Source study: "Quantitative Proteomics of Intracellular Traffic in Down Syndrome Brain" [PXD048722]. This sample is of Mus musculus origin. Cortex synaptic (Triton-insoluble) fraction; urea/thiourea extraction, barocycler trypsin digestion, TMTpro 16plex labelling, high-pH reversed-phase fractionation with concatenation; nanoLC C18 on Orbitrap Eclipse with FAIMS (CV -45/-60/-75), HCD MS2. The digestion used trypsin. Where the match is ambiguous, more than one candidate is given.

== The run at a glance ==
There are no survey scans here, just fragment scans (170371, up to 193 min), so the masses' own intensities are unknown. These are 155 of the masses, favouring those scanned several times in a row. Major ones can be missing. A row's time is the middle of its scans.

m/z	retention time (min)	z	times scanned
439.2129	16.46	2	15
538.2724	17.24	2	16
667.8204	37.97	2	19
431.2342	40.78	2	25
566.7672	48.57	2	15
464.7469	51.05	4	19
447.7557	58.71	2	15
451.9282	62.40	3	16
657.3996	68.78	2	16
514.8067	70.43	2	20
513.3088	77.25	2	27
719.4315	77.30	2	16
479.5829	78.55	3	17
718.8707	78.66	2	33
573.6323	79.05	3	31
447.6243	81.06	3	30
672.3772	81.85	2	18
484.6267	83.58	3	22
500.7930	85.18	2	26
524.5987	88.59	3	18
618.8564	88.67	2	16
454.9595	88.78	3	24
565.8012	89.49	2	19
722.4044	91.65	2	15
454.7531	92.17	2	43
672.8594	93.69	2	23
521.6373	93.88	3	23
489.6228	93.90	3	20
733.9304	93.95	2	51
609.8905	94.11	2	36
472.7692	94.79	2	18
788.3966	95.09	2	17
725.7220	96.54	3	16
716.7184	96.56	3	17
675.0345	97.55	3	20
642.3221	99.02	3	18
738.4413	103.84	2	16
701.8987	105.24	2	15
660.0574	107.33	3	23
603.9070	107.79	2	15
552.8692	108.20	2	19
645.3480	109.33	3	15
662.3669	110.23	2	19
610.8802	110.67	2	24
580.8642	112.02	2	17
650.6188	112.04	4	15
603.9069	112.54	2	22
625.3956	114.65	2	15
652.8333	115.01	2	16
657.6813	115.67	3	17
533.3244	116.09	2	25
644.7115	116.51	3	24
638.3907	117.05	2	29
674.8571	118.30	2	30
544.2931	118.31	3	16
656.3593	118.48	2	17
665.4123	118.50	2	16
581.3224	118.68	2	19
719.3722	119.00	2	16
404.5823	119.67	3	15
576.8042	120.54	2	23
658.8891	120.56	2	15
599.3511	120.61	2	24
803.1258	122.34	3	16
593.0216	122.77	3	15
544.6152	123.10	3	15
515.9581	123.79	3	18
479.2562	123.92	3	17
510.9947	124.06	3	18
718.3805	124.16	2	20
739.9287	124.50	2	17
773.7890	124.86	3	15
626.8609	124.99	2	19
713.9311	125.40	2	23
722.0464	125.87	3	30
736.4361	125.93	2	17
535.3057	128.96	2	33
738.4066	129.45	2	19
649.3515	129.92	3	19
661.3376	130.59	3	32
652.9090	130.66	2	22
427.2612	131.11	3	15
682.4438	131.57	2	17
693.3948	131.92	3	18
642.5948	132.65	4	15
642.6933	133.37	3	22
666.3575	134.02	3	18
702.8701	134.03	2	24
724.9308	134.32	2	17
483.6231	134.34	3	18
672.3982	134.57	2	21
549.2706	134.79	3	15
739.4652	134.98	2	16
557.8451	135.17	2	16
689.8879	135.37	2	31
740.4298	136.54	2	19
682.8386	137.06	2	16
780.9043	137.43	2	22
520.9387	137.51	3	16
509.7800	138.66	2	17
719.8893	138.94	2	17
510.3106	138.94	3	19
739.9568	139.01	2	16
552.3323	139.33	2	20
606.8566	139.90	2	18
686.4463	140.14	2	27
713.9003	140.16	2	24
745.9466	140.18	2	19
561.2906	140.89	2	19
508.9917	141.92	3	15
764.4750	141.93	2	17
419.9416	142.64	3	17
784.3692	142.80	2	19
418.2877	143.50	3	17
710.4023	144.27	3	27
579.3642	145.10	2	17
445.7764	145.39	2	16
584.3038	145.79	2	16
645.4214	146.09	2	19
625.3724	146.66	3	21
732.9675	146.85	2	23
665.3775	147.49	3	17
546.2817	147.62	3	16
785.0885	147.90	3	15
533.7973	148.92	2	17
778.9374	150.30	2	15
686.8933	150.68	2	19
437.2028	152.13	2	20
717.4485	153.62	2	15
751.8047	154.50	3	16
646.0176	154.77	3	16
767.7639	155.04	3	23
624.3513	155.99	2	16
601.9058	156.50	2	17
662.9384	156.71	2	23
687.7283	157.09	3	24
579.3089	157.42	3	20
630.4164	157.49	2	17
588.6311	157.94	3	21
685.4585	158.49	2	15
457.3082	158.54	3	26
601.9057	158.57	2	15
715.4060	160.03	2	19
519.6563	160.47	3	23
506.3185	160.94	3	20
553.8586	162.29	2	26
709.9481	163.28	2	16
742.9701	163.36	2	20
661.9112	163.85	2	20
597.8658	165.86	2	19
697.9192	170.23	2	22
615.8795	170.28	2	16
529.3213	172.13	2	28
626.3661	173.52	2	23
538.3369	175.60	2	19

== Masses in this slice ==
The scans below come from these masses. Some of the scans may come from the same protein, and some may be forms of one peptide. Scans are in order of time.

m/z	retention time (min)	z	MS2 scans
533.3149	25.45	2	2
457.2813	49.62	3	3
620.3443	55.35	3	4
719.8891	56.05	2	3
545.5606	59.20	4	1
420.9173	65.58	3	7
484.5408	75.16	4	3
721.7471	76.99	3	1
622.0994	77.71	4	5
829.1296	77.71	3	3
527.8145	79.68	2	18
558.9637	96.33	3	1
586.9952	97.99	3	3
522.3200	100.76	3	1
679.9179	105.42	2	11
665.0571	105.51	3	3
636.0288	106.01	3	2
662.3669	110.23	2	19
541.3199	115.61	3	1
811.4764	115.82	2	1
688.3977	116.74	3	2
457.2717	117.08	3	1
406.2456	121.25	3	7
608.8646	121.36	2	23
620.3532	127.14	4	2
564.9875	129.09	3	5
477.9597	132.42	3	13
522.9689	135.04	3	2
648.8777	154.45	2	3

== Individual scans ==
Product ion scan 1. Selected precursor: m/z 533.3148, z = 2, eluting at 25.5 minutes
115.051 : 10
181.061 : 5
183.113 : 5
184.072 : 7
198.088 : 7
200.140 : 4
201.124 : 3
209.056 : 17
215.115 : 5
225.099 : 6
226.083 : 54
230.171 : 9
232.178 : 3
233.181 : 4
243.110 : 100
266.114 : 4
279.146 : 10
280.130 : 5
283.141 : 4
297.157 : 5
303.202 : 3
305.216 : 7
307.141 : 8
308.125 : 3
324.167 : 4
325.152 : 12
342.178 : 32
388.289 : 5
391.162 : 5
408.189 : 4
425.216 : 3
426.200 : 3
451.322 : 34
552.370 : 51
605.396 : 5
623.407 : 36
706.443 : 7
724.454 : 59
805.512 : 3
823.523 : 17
Peptide candidates:
  NQVTATK(+304.21), 0.99
Peak annotations: {"internal VT-H2O": 183.113, "internal VT": 201.124, "a2": 215.115, "b2-H2O": 225.099, "b2-NH3": 226.083, "b2": 243.110, "cleaved tag": 305.216, "b3-H2O": 324.167, "b3-NH3": 325.152, "b3": 342.178, "b4-H2O": 425.216, "b4-NH3": 426.200, "y1": 451.322, "y2": 552.370, "y3-H2O": 605.396, "y3": 623.407, "y4-H2O": 706.443, "y4": 724.454, "y5-H2O": 805.512, "y5": 823.523}

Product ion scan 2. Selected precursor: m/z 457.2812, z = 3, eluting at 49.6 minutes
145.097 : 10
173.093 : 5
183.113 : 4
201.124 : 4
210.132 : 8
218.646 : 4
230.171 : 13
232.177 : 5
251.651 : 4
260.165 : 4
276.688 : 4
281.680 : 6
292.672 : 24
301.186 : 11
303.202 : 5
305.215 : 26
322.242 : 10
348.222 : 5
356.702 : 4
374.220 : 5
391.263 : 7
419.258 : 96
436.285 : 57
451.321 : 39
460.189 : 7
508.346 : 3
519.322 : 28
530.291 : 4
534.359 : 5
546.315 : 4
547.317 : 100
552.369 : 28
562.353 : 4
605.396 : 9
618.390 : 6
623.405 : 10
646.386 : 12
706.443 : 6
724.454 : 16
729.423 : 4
Relative to scan 1, this peptide measures about 304.21 Da heavier. Recurring here: that scan's y1, y2, y3 and y4. Moved by the same mass: that scan's b2 to 547.317, b3 to 646.386.
Peptide candidates:
  (+304.21)-NQVTATK(+304.21), 0.99
Peak annotations: {"internal TA-CO": 145.097, "internal TA": 173.093, "internal VT-H2O": 183.113, "internal VT": 201.124, "y2++": 276.688, "y3-H2O++": 303.202, "cleaved tag": 305.215, "a1": 391.263, "b1": 419.258, "y1": 451.321, "a2": 519.322, "b2-NH3": 530.291, "y2-H2O": 534.359, "b2": 547.317, "y2": 552.369, "y3-H2O": 605.396, "a3": 618.390, "y3": 623.405, "b3": 646.386, "y4-H2O": 706.443, "y4": 724.454, "b4-H2O": 729.423}

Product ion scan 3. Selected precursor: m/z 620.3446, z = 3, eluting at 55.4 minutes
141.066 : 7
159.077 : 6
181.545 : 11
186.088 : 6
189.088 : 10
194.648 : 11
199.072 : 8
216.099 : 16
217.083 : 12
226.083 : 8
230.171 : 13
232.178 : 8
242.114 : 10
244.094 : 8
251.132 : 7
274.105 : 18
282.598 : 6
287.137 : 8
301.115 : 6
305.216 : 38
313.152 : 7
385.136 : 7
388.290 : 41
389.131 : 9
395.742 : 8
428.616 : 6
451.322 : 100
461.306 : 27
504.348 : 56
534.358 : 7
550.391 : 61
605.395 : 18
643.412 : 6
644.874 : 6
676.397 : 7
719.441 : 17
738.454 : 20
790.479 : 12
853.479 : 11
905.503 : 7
Peptide candidates:
  AK(+304.21)TNADTDGMVK(+304.21), 0.99
Peak annotations: {"internal NA": 186.088, "internal DT-CO": 189.088, "internal DT-H2O": 199.072, "internal TN": 216.099, "internal DT": 217.083, "internal TDG": 274.105, "internal TNA": 287.137, "internal NAD": 301.115, "cleaved tag": 305.216, "internal DTDG": 389.131, "b5++": 395.742, "y1": 451.322, "b2": 504.348, "internal K(+304.21)T": 534.358, "y2": 550.391, "b3": 605.395, "b4": 719.441, "y4": 738.454, "b5": 790.479, "y5": 853.479, "b6": 905.503}

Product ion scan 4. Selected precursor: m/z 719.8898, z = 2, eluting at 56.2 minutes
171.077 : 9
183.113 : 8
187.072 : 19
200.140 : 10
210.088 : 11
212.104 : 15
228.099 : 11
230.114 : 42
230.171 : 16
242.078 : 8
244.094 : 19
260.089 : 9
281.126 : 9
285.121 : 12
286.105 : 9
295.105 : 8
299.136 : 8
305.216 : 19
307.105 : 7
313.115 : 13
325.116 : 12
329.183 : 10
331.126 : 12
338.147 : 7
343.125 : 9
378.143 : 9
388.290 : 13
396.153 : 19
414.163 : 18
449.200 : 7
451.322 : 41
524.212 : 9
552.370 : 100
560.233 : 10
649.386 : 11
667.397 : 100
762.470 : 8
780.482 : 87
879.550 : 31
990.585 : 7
Peptide candidates:
  ADGSTQVIDTK(+304.21), 0.99
Peak annotations: {"b2": 187.072, "internal TQ-H2O": 212.104, "internal TQ": 230.114, "internal DGS-H2O": 242.078, "b3": 244.094, "internal DGS": 260.089, "cleaved tag": 305.216, "b4-H2O": 313.115, "internal TQV": 329.183, "b4": 331.126, "b5-H2O": 414.163, "y1": 451.322, "y2": 552.370, "b6": 560.233, "y3-H2O": 649.386, "y3": 667.397, "y4-H2O": 762.470, "y4": 780.482, "y5": 879.550, "y6-NH3": 990.585}

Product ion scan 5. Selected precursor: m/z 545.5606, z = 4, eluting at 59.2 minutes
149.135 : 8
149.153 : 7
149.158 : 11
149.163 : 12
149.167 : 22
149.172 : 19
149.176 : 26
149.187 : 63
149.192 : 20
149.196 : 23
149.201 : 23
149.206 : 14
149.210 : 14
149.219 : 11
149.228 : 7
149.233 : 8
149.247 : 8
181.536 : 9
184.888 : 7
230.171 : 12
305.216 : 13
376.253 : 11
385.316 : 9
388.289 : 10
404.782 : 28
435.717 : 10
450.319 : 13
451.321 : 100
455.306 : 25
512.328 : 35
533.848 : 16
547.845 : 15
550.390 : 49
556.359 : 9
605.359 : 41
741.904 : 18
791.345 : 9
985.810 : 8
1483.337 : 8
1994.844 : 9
Peptide candidates:
  (+304.21)-AK(+304.21)TNADTDGM(+15.99)VK(+304.21), 0.99
Peak annotations: {"cleaved tag": 305.216, "b1": 376.253, "b2++": 404.782, "y1": 451.321, "b3++": 455.306, "b4++": 512.328, "b5++": 547.845, "y2": 550.390, "b6++": 605.359, "b9++": 741.904}

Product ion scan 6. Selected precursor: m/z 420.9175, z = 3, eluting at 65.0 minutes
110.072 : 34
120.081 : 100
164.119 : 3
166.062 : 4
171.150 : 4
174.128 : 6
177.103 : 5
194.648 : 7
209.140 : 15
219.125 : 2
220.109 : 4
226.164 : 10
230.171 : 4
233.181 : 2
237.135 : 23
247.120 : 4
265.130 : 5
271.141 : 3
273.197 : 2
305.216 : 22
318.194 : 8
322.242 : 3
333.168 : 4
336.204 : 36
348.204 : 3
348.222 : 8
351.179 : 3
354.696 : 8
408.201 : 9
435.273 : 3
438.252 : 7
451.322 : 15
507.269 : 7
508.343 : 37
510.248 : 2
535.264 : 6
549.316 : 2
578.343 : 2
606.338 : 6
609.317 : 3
Peptide candidates:
  VVHVNGFGK(+304.21), 0.75
  VHVVNGFGK(+304.21), 0.20
The peaks leave doubt about the order of one residue pair.
Peak annotations under the best match: {"imm. H": 110.072, "imm. F": 120.081, "a2": 171.150, "internal VH-CO": 209.140, "y1++": 226.164, "internal VH": 237.135, "internal VNG": 271.141, "cleaved tag": 305.216, "b3-H2O": 318.194, "b3": 336.204, "y4-NH3++": 348.204, "internal HVN": 351.179, "internal HVNG": 408.201, "b4": 435.273, "y1": 451.322, "y2": 508.343, "b5": 549.316, "a6": 578.343, "b6": 606.338}

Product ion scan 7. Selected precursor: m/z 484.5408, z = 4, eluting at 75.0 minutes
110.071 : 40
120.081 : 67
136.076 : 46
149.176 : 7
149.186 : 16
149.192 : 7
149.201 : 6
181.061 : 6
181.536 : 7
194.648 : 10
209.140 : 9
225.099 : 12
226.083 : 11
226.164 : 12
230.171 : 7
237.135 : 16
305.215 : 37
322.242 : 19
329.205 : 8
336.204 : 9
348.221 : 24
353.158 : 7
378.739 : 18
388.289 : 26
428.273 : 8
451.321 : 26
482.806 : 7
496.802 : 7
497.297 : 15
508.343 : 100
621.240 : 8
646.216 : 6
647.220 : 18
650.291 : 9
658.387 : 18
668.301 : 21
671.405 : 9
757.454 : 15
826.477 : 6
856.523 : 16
Peptide candidates:
  QNK(+304.21)VVHVNGFGK(+304.21), 0.70
  another sequence or form, 0.30
Peak annotations: {"imm. H": 110.071, "imm. F": 120.081, "internal VH-CO": 209.140, "b2-H2O": 225.099, "b2-NH3": 226.083, "y1++": 226.164, "internal VH": 237.135, "cleaved tag": 305.215, "b3-H2O++": 329.205, "internal VVH": 336.204, "b4-H2O++": 378.739, "b5-H2O++": 428.273, "y1": 451.321, "b6-H2O++": 496.802, "b6-NH3++": 497.297, "y2": 508.343, "b3-NH3": 658.387, "b4-NH3": 757.454, "y5": 826.477, "b5-NH3": 856.523}

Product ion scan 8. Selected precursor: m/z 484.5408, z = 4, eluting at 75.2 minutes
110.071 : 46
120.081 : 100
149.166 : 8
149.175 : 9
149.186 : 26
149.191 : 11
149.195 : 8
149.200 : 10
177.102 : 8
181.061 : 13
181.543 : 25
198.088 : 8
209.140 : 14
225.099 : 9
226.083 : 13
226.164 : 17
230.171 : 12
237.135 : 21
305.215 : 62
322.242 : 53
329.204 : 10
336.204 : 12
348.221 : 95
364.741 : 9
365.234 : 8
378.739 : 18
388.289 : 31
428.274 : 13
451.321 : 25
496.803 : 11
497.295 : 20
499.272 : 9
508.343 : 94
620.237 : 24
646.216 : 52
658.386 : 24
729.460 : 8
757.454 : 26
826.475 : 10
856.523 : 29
Peptide candidates:
  QNK(+304.21)VVHVNGFGK(+304.21), 0.70
  another sequence or form, 0.30
Peak annotations: {"imm. H": 110.071, "imm. F": 120.081, "internal VH-CO": 209.140, "b2-H2O": 225.099, "b2-NH3": 226.083, "y1++": 226.164, "internal VH": 237.135, "cleaved tag": 305.215, "b3-H2O++": 329.204, "internal VVH": 336.204, "b4-H2O++": 378.739, "b5-H2O++": 428.274, "y1": 451.321, "b6-H2O++": 496.803, "b6-NH3++": 497.295, "y2": 508.343, "b3-NH3": 658.386, "b4-NH3": 757.454, "y5": 826.475, "b5-NH3": 856.523}

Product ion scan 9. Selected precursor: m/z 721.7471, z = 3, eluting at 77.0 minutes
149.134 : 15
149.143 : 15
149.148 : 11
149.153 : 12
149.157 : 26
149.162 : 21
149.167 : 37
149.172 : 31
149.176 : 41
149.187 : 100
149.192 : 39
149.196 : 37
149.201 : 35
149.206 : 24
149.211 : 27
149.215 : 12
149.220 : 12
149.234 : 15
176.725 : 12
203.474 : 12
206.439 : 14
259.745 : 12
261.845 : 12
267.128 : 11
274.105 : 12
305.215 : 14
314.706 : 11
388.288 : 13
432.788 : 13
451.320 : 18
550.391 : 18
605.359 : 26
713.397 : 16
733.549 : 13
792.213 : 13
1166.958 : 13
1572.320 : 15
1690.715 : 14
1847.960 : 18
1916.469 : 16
Compared with scan 5, this peptide measures about 15.99 Da lighter. The peaks in common include that scan's b6++, y1 and y2.
Peptide candidates:
  (+304.21)-AK(+304.21)TNADTDGMVK(+304.21), 0.90
Peak annotations: {"cleaved tag": 305.215, "y1": 451.320, "y2": 550.391, "b6++": 605.359, "b8++": 713.397}

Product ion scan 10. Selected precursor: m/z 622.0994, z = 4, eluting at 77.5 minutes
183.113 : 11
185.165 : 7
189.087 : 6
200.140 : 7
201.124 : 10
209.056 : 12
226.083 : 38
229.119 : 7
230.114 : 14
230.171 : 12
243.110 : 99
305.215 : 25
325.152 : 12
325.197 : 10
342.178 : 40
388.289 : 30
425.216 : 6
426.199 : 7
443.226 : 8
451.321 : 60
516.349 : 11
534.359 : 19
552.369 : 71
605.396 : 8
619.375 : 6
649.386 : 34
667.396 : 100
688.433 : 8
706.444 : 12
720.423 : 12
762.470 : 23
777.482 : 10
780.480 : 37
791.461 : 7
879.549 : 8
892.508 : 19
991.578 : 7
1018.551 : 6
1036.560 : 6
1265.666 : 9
Relative to scan 4, this peptide measures about 1046.60 Da heavier. Recurring here: scan 4's y1, y2, y3, y4 and y5.
Peptide candidates:
  NQVTATK(+304.21)ADGSTQVIDTK(+304.21), 0.90
Peak annotations: {"internal VT-H2O": 183.113, "internal ST": 189.087, "internal VT": 201.124, "b2-NH3": 226.083, "internal ID": 229.119, "internal TQ": 230.114, "b2": 243.110, "cleaved tag": 305.215, "b3-NH3": 325.152, "y3-H2O++": 325.197, "b3": 342.178, "b4-H2O": 425.216, "b4-NH3": 426.199, "b4": 443.226, "y1": 451.321, "y2-H2O": 534.359, "y2": 552.369, "internal ATK(+304.21)": 605.396, "internal K(+304.21)AD": 619.375, "y3-H2O": 649.386, "y3": 667.396, "internal TATK(+304.21)": 706.444, "internal TK(+304.21)AD": 720.423, "y4-H2O": 762.470, "y4": 780.480, "y5": 879.549}

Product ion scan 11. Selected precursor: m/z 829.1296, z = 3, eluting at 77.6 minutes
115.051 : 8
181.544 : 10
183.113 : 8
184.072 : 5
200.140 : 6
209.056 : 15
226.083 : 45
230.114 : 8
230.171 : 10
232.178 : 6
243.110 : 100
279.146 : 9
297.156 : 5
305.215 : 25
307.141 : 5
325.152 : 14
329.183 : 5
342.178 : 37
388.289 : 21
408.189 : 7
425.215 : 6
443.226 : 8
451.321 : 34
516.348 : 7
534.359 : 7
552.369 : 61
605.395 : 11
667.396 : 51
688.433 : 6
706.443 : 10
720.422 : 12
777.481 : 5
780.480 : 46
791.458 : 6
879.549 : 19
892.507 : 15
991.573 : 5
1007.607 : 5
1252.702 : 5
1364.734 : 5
Same neutral mass as scan 10, at another charge and at about the same time. Shared peaks include that scan's b2, b3, b4, y1, y2, y3, y4 and y5.
Peptide candidates:
  NQVTATK(+304.21)ADGSTQVIDTK(+304.21), 0.99
Peak annotations: {"b2-NH3": 226.083, "internal TQ": 230.114, "b2": 243.110, "cleaved tag": 305.215, "b3-NH3": 325.152, "internal QVT": 329.183, "b3": 342.178, "b4-H2O": 425.215, "b4": 443.226, "y1": 451.321, "y2-H2O": 534.359, "y2": 552.369, "internal ATK(+304.21)": 605.395, "y3": 667.396, "internal TATK(+304.21)": 706.443, "internal TK(+304.21)AD": 720.422, "y4": 780.480, "y5": 879.549, "y6": 1007.607, "y9": 1252.702}

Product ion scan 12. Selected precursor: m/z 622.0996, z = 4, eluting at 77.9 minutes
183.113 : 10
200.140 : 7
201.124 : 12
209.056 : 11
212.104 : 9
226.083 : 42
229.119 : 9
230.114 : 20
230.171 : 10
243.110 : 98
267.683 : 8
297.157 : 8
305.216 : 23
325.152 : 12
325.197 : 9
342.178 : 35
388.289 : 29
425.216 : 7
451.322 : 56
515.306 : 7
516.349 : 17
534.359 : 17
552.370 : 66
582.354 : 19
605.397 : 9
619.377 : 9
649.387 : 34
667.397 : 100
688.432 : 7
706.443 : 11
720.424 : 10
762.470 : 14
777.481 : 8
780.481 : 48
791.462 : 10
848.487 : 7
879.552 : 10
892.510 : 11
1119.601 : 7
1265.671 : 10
Same precursor as scan 10 and at about the same time. The peaks in common include that scan's b2, b3, y1, y2, y3, y4 and y5.
Peptide candidates:
  NQVTATK(+304.21)ADGSTQVIDTK(+304.21), 0.90
Peak annotations: {"internal VT-H2O": 183.113, "internal VT": 201.124, "internal TQ-H2O": 212.104, "b2-NH3": 226.083, "internal ID": 229.119, "internal TQ": 230.114, "b2": 243.110, "y2-H2O++": 267.683, "cleaved tag": 305.216, "b3-NH3": 325.152, "y3-H2O++": 325.197, "b3": 342.178, "b4-H2O": 425.216, "y1": 451.322, "b7-H2O++": 515.306, "y2-H2O": 534.359, "y2": 552.370, "internal ATK(+304.21)": 605.397, "internal K(+304.21)AD": 619.377, "y3-H2O": 649.387, "y3": 667.397, "internal TATK(+304.21)": 706.443, "internal TK(+304.21)AD": 720.424, "y4-H2O": 762.470, "y4": 780.481, "y5": 879.552}

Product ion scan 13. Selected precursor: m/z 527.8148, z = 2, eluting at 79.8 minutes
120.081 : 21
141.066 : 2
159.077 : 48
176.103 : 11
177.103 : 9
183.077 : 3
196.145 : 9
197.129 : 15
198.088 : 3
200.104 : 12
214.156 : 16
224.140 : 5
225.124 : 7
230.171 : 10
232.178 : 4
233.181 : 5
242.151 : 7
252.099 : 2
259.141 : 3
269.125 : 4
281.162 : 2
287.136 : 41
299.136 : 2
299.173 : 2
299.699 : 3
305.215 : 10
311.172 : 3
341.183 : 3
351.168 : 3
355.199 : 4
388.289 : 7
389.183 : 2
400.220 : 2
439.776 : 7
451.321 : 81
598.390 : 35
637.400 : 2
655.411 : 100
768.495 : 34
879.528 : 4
Peptide candidates:
  SAQLGFK(+304.21), 0.99
Peak annotations: {"imm. F": 120.081, "b2-H2O": 141.066, "b2": 159.077, "internal AQ": 200.104, "internal QL-CO": 214.156, "internal QL": 242.151, "a3": 259.141, "b3-H2O": 269.125, "b3": 287.136, "internal QLG": 299.173, "cleaved tag": 305.215, "b4": 400.220, "y1": 451.321, "y2": 598.390, "y3-H2O": 637.400, "y3": 655.411, "y4": 768.495, "y5-NH3": 879.528}

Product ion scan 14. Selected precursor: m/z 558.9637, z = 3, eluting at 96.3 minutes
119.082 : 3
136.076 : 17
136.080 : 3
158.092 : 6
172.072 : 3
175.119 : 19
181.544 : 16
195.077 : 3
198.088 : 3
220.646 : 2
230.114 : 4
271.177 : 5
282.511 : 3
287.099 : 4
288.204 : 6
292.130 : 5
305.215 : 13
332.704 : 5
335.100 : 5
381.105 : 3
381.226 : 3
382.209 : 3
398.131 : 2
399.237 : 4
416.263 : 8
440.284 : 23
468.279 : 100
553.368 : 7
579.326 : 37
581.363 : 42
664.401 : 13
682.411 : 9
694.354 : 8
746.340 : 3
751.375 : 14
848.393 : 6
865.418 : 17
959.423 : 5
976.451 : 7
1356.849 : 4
Peptide candidates:
  (+304.21)-YITQNGDYQLR, 0.99
Peak annotations: {"imm. Y": 136.076, "y1-NH3": 158.092, "internal NG": 172.072, "y1": 175.119, "internal TQ": 230.114, "y2-NH3": 271.177, "internal NGD": 287.099, "y2": 288.204, "internal YQ": 292.130, "cleaved tag": 305.215, "y3-NH3": 399.237, "y3": 416.263, "a1": 440.284, "b1": 468.279, "a2": 553.368, "y4": 579.326, "b2": 581.363, "b3-H2O": 664.401, "b3": 682.411, "y5": 694.354, "y6": 751.375, "y7-NH3": 848.393, "y7": 865.418, "y8-NH3": 976.451}

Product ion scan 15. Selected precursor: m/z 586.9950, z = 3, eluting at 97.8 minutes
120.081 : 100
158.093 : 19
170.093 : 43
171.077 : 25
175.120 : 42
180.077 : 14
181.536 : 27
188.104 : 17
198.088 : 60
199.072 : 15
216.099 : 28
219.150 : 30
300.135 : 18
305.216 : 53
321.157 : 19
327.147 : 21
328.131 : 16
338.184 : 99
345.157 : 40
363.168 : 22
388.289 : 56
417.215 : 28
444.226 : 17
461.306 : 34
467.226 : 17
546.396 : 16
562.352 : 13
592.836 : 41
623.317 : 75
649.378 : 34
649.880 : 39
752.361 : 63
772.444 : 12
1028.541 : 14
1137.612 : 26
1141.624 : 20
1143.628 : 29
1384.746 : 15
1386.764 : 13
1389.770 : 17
Peptide candidates:
  QSFVLK(+304.21)EGVEYR, 0.99
Peak annotations: {"imm. F": 120.081, "y1-NH3": 158.093, "y1": 175.120, "a2": 188.104, "b2-H2O": 198.088, "b2-NH3": 199.072, "b2": 216.099, "cleaved tag": 305.216, "y2-NH3": 321.157, "y2": 338.184, "b3-H2O": 345.157, "b3": 363.168, "b4-H2O": 444.226, "y3": 467.226, "internal LK(+304.21)": 546.396, "internal K(+304.21)E": 562.352, "y7++": 592.836, "y5": 623.317, "y8++": 649.378, "y8++ isotope": 649.880, "y6": 752.361, "y10++": 772.444}

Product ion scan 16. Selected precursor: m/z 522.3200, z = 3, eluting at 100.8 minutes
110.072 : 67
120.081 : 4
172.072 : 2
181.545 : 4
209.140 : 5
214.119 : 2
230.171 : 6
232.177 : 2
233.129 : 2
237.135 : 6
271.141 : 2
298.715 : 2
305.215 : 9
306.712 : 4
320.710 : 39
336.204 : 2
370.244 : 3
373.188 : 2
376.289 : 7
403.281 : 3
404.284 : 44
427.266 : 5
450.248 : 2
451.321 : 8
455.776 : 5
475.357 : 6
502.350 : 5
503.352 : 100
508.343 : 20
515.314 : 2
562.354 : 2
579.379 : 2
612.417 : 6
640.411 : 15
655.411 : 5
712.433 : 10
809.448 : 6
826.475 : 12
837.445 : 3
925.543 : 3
Peptide candidates:
  (+304.21)-VVHVNGFGK(+304.21), 0.99
Peak annotations: {"imm. H": 110.072, "imm. F": 120.081, "internal NG": 172.072, "internal VH-CO": 209.140, "internal VN": 214.119, "internal VH": 237.135, "internal VNG": 271.141, "cleaved tag": 305.215, "b3++": 320.710, "internal VHV": 336.204, "b4++": 370.244, "a1": 376.289, "b1": 404.284, "b5++": 427.266, "internal VHVN": 450.248, "y1": 451.321, "b6++": 455.776, "a2": 475.357, "b2": 503.352, "y2": 508.343, "a3": 612.417, "b3": 640.411, "y3": 655.411, "y4": 712.433, "y5-NH3": 809.448, "y5": 826.475, "y6": 925.543}

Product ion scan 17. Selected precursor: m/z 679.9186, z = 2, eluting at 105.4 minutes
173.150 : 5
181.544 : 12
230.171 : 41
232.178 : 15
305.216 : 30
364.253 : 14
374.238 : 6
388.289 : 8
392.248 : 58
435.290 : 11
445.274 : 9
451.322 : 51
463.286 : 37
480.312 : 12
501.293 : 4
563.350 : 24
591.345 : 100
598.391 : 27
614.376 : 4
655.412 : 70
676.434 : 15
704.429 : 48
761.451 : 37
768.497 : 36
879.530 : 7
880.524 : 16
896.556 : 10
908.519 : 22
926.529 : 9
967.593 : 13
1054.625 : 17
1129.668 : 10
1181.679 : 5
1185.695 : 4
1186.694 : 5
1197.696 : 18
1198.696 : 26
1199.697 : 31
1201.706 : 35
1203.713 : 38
Against scan 13, the neutral mass is about 304.21 Da heavier. The peaks in common include that scan's y1, y2, y3 and y4. Shifted by that mass: scan 13's b2 to 463.286, b3 to 591.345, b4 to 704.429.
Peptide candidates:
  (+304.21)-SAQLGFK(+304.21), 0.99
Peak annotations: {"cleaved tag": 305.216, "a1": 364.253, "b1": 392.248, "a2": 435.290, "b2-H2O": 445.274, "y1": 451.322, "b2": 463.286, "a3": 563.350, "b3": 591.345, "y2": 598.391, "y3": 655.412, "a4": 676.434, "b4": 704.429, "b5": 761.451, "y4": 768.497, "y5-NH3": 879.530, "a6": 880.524, "y5": 896.556, "b6": 908.519, "y6": 967.593}

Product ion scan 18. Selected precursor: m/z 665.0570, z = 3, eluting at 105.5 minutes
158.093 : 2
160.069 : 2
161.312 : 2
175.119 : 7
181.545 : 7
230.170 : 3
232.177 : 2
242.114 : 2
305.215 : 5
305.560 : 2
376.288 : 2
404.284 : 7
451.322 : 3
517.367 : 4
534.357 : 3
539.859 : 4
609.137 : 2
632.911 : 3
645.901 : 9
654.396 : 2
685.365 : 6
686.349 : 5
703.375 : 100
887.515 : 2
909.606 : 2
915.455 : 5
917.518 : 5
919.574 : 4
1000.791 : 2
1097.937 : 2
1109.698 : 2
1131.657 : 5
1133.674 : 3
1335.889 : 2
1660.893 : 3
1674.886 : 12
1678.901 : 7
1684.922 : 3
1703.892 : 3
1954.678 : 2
Peptide candidates:
  (+304.21)-VLEK(+304.21)PDPGSLSSR, 0.90
Peak annotations: {"y1-NH3": 158.093, "y1": 175.119, "internal PGS": 242.114, "cleaved tag": 305.215, "a1": 376.288, "b1": 404.284, "b2": 517.367, "b4++": 539.859, "b6++": 645.901, "y7-H2O": 685.365, "y7-NH3": 686.349, "y7": 703.375, "y9": 915.455}

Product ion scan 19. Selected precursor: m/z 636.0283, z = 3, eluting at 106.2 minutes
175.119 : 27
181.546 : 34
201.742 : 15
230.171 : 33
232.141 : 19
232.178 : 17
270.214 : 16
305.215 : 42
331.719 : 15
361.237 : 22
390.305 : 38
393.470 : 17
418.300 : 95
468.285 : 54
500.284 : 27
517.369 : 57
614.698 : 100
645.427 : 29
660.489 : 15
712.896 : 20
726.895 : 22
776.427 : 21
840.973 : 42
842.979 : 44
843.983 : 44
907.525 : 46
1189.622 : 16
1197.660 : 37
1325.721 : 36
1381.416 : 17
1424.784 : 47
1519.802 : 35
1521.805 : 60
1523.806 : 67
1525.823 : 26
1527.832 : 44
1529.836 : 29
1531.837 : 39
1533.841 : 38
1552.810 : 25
Peptide candidates:
  (+304.21)-LVQFDTSM(+15.99)K(+304.21)GR, 0.80
  another sequence or form, 0.20
Peak annotations: {"y1": 175.119, "y2": 232.141, "cleaved tag": 305.215, "a1": 390.305, "b1": 418.300, "y6-CH4SO++": 468.285, "y6++": 500.284, "b2": 517.369, "p-CH4SO+++": 614.698, "b3": 645.427, "b5": 907.525, "y8-CH4SO": 1197.660, "y9-CH4SO": 1325.721, "y10-CH4SO": 1424.784}

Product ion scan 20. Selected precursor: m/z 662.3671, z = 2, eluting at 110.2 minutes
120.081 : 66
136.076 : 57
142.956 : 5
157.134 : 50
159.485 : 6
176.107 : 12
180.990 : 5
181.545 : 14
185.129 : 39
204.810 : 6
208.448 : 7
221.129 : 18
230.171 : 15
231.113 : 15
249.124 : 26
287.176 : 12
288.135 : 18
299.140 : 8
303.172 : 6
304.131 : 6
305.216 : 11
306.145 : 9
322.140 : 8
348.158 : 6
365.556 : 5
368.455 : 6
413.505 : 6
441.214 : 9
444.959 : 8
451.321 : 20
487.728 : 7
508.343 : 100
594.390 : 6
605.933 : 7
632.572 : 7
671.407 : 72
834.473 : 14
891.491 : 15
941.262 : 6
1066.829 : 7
Peptide candidates: no peptide assigned

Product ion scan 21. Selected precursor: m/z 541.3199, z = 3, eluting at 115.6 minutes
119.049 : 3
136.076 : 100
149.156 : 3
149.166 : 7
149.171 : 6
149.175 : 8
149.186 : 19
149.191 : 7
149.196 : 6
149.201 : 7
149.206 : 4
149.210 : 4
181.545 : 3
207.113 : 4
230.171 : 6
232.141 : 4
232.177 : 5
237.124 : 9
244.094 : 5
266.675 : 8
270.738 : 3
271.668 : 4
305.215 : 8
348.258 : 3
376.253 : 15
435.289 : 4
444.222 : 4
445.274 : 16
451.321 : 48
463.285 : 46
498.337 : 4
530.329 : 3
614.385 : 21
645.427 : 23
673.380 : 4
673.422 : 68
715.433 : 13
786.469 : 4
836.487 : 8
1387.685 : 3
Peptide candidates:
  (+304.21)-ASPLYATYK(+304.21), 0.99
Peak annotations: {"imm. Y": 136.076, "cleaved tag": 305.215, "a1": 348.258, "b1": 376.253, "a2": 435.289, "b2-H2O": 445.274, "y1": 451.321, "b2": 463.285, "y2": 614.385, "a4": 645.427, "b4": 673.422, "y3": 715.433, "y4": 786.469, "b5": 836.487}

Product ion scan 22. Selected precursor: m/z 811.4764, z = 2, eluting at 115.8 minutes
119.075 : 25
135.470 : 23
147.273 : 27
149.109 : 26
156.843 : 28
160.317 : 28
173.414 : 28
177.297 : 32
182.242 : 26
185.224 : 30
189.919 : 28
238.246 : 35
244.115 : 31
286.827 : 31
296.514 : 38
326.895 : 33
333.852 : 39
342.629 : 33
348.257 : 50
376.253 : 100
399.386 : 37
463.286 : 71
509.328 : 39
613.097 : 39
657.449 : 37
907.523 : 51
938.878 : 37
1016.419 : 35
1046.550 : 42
Peptide candidates:
  (+304.21)-ASPLYATYK(+304.21), 0.90
Peak annotations: {"a1": 348.257, "b1": 376.253, "b2": 463.286, "b6": 907.523}

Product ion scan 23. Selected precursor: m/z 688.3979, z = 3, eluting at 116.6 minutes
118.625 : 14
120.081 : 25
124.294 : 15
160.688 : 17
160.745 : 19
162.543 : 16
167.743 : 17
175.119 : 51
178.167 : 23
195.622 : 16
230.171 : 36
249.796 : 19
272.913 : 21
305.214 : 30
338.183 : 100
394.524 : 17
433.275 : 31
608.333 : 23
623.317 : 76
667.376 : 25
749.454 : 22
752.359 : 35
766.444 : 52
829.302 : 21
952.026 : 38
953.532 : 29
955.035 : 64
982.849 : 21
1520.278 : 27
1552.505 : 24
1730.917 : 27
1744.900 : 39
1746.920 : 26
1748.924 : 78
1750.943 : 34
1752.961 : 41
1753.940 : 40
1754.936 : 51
Against scan 15, the neutral mass is about 304.21 Da heavier. The peaks in common include scan 15's y1, y2, y5 and y6. Shifted by that mass: that scan's b3 to 667.376.
Peptide candidates:
  (+304.21)-QSFVLK(+304.21)EGVEYR, 0.99
Peak annotations: {"imm. F": 120.081, "y1": 175.119, "cleaved tag": 305.214, "y2": 338.183, "b1": 433.275, "y5": 623.317, "b3": 667.376, "b8++": 749.454, "y6": 752.359, "b4": 766.444}

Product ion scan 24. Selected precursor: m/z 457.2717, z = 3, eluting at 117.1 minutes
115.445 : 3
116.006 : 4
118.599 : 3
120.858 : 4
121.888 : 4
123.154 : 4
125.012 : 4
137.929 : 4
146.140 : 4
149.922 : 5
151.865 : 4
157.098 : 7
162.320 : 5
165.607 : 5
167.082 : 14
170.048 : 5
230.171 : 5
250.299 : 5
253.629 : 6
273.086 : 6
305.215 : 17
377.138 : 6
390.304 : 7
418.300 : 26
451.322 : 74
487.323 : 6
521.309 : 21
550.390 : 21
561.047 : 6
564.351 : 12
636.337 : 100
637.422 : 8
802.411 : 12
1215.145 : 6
Peptide candidates:
  (+304.21)-LCDPSVK(+304.21), 0.95
Peak annotations: {"cleaved tag": 305.215, "a1": 390.304, "b1": 418.300, "y1": 451.322, "b2": 521.309, "y2": 550.390, "b3": 636.337, "y3": 637.422, "b5-H2O": 802.411}

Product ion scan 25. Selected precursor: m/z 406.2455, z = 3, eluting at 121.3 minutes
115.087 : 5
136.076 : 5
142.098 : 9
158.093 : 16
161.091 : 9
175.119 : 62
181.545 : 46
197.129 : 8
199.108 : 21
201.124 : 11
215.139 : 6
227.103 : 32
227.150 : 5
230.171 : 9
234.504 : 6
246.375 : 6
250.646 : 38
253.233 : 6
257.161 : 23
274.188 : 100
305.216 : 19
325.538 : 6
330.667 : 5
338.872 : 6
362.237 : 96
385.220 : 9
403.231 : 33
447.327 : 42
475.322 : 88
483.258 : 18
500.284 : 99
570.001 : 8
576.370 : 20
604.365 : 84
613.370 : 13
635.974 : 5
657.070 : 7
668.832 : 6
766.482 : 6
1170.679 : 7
Peptide candidates:
  (+304.21)-GIEIPEVR, 0.99
Peak annotations: {"y1-NH3": 158.093, "y1": 175.119, "internal PE-CO": 199.108, "internal PE": 227.103, "y4++": 250.646, "y2-NH3": 257.161, "y2": 274.188, "cleaved tag": 305.216, "b1": 362.237, "y3-H2O": 385.220, "y3": 403.231, "a2": 447.327, "b2": 475.322, "y4-NH3": 483.258, "y4": 500.284, "a3": 576.370, "b3": 604.365, "y5": 613.370}

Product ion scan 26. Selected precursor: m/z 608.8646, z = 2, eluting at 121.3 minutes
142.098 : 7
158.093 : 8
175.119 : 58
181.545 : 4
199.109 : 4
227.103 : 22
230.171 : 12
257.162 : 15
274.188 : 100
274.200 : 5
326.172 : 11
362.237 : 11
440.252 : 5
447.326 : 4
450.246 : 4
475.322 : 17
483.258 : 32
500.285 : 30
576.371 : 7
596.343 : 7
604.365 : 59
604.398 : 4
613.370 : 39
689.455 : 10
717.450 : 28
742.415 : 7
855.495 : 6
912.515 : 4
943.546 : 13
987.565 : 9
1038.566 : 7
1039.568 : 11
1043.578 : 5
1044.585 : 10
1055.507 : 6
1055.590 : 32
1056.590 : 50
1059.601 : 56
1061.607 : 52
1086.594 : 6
The same neutral mass as scan 25, in a different charge state and at about the same time. Shared peaks include that scan's b1, b2, b3, y1, y2, y4 and y5.
Peptide candidates:
  (+304.21)-GIEIPEVR, 0.99
Peak annotations: {"y1-NH3": 158.093, "y1": 175.119, "internal PE-CO": 199.109, "internal PE": 227.103, "y2-NH3": 257.162, "y2": 274.188, "internal PEV": 326.172, "b1": 362.237, "a2": 447.326, "b2": 475.322, "y4-NH3": 483.258, "y4": 500.285, "a3": 576.371, "y5-NH3": 596.343, "b3": 604.365, "y5": 613.370, "a4": 689.455, "b4": 717.450, "y6": 742.415, "y7": 855.495, "b6": 943.546}

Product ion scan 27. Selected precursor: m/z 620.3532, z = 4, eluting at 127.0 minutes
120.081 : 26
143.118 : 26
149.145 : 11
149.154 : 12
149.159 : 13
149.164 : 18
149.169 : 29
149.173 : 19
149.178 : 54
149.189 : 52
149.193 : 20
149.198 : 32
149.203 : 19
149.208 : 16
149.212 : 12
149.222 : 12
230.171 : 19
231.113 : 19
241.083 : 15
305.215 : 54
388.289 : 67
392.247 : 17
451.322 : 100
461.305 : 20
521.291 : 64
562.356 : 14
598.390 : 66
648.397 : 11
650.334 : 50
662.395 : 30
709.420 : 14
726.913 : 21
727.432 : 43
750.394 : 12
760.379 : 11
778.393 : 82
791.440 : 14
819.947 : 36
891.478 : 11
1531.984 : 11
Peptide candidates:
  (+304.21)-SEEQLK(+304.21)EEGIEFK(+304.21), 0.99
Peak annotations: {"imm. F": 120.081, "cleaved tag": 305.215, "b1": 392.247, "y1": 451.322, "b2": 521.291, "internal K(+304.21)E": 562.356, "y2": 598.390, "b3": 650.334, "b6++": 662.395, "y3-H2O": 709.420, "b7++": 726.913, "y3": 727.432, "a4": 750.394, "b4-H2O": 760.379, "b4": 778.393, "b8++": 791.440, "b9++": 819.947, "b5": 891.478}

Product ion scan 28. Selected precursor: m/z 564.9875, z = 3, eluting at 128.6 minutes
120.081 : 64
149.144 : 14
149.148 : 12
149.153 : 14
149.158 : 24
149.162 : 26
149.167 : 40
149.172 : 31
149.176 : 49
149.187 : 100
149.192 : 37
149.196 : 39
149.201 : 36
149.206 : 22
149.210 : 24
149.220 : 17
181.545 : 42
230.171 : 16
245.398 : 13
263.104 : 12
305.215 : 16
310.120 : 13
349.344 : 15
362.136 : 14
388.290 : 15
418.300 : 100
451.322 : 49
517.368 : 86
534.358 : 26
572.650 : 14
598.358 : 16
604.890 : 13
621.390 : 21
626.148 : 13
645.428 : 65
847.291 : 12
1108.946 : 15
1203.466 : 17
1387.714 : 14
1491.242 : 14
Peptide candidates:
  (+304.21)-LVQFDTSM(+15.99)K(+304.21), 0.98
Peak annotations: {"imm. F": 120.081, "cleaved tag": 305.215, "b1": 418.300, "y1": 451.322, "b2": 517.368, "y2-CH4SO": 534.358, "y2": 598.358, "y3-CH4SO": 621.390, "b3": 645.428}

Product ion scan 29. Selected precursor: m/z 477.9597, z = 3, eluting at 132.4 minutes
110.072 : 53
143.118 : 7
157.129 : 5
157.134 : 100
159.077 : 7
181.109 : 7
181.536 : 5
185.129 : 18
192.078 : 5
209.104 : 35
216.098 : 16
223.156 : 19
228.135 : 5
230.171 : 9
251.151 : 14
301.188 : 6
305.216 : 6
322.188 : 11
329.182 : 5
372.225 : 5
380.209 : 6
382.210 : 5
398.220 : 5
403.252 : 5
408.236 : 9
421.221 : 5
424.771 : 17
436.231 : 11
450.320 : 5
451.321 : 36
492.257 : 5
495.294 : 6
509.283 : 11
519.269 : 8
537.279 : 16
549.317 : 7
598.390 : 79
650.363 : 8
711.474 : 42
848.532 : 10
Peptide candidates:
  ALTGGIAHLFK(+304.21), 0.99
Peak annotations: {"imm. H": 110.072, "a2": 157.134, "internal TG": 159.077, "internal AH-CO": 181.109, "b2": 185.129, "internal AH": 209.104, "internal TGG": 216.098, "internal HL-CO": 223.156, "internal GGI": 228.135, "internal HL": 251.151, "cleaved tag": 305.216, "internal IAH": 322.188, "internal LTGG": 329.182, "b5-H2O": 382.210, "internal HLF": 398.220, "y4++": 424.771, "y1": 451.321, "b6-H2O": 495.294, "y2": 598.390, "y3": 711.474, "y4": 848.532}

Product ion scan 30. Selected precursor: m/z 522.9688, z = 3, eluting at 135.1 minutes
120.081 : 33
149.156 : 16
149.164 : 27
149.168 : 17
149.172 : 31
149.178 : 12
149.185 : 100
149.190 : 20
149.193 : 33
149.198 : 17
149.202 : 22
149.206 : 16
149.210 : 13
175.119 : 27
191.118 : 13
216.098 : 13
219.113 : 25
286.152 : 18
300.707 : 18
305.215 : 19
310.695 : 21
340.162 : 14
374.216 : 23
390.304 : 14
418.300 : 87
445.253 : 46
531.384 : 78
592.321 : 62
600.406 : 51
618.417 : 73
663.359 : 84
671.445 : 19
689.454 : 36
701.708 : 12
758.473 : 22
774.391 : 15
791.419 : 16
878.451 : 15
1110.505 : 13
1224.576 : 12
Peptide candidates:
  (+304.21)-LLSASQAFAAQR, 0.99
Peak annotations: {"imm. F": 120.081, "y1": 175.119, "internal AF-CO": 191.118, "internal SQ": 216.098, "internal AF": 219.113, "y2-NH3": 286.152, "cleaved tag": 305.215, "y3": 374.216, "a1": 390.304, "b1": 418.300, "y4": 445.253, "b2": 531.384, "y5": 592.321, "b3-H2O": 600.406, "b3": 618.417, "y6": 663.359, "b4-H2O": 671.445, "b4": 689.454, "b5-H2O": 758.473, "y7-NH3": 774.391, "y7": 791.419, "y8": 878.451}

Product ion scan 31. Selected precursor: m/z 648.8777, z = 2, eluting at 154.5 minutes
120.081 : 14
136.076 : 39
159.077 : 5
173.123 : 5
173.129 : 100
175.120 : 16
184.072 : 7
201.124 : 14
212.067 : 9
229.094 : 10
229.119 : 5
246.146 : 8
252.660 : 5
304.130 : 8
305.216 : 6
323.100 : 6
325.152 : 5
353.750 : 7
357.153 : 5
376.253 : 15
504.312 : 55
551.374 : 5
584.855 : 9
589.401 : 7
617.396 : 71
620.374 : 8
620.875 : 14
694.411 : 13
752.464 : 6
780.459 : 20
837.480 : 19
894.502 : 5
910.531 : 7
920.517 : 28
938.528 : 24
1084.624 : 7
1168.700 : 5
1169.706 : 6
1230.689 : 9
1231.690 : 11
Peptide candidates:
  (+304.21)-AQLYGTLLN, 0.99
Peak annotations: {"imm. Y": 136.076, "internal GT": 159.077, "y2-NH3": 229.119, "y2": 246.146, "cleaved tag": 305.216, "b1": 376.253, "b2": 504.312, "a3": 589.401, "b3": 617.396, "a4": 752.464, "b4": 780.459, "b5": 837.480, "a6": 910.531, "b6-H2O": 920.517, "b6": 938.528}

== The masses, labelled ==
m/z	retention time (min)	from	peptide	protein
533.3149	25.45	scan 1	NQVTATK(+304.21)	Dld
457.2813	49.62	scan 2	(+304.21)-NQVTATK(+304.21)	Dld
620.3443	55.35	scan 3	AK(+304.21)TNADTDGMVK(+304.21)	Dld
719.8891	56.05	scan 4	ADGSTQVIDTK(+304.21)	Dld
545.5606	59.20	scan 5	(+304.21)-AK(+304.21)TNADTDGM(+15.99)VK(+304.21)	Dld
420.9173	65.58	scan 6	VVHVNGFGK(+304.21) (uncertain)	Dld, if the peptide is right
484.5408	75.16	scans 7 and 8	QNK(+304.21)VVHVNGFGK(+304.21) (uncertain)	Dld, if the peptide is right
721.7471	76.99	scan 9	(+304.21)-AK(+304.21)TNADTDGMVK(+304.21)	Dld
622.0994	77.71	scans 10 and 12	NQVTATK(+304.21)ADGSTQVIDTK(+304.21)	Dld
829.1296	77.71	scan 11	NQVTATK(+304.21)ADGSTQVIDTK(+304.21)	Dld
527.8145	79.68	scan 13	SAQLGFK(+304.21)	Dld
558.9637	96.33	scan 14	(+304.21)-YITQNGDYQLR	Ap1m1
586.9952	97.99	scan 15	QSFVLK(+304.21)EGVEYR	Arhgdia
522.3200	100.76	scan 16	(+304.21)-VVHVNGFGK(+304.21)	Dld
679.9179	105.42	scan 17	(+304.21)-SAQLGFK(+304.21)	Dld
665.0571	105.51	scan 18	(+304.21)-VLEK(+304.21)PDPGSLSSR	Begain
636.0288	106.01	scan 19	(+304.21)-LVQFDTSM(+15.99)K(+304.21)GR (uncertain)	Mtarc2, if the peptide is right
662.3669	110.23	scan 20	not assigned	-
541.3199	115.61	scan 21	(+304.21)-ASPLYATYK(+304.21)	Begain
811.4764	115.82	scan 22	(+304.21)-ASPLYATYK(+304.21)	Begain
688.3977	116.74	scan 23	(+304.21)-QSFVLK(+304.21)EGVEYR	Arhgdia
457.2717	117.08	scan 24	(+304.21)-LCDPSVK(+304.21)	Mtarc2 (or a close relative)
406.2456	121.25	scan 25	(+304.21)-GIEIPEVR	Dld
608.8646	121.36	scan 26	(+304.21)-GIEIPEVR	Dld
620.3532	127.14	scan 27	(+304.21)-SEEQLK(+304.21)EEGIEFK(+304.21)	Dld
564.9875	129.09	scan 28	(+304.21)-LVQFDTSM(+15.99)K(+304.21)	Mtarc2
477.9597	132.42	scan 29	ALTGGIAHLFK(+304.21)	Dld
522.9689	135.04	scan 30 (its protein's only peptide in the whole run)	(+304.21)-LLSASQAFAAQR	Agpat5 (rests on one peptide)
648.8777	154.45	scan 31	(+304.21)-AQLYGTLLN	Begain

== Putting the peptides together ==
- Scans 1, 2, 3, 4, 5, 9, 10, 11, 12, 13, 16, 17, 25, 26, 27 and 29: 9 peptides of Dihydrolipoyl dehydrogenase, mitochondrial (Dld, O08749). These scans cover residues 60-66, 110-117, 133-143, 147-155, 160-177, 405-417 and 429-440 of its 509 residues. Scans 6, 7 and 8 may belong here too.
- Scans 18, 21, 22 and 31: 3 peptides of Brain-enriched guanylate kinase-associated protein (Begain, Q68EF6). These scans cover residues 186-198, 472-480 and 592-600 of its 600 residues.
- Scans 24 and 28: 2 peptides of Mitochondrial amidoxime reducing component 2 (Mtarc2, Q922Q1). These scans cover residues 179-187 and 300-306 of its 338 residues. 1 of the peptides could also come from a close relative. Scan 19 may belong here too.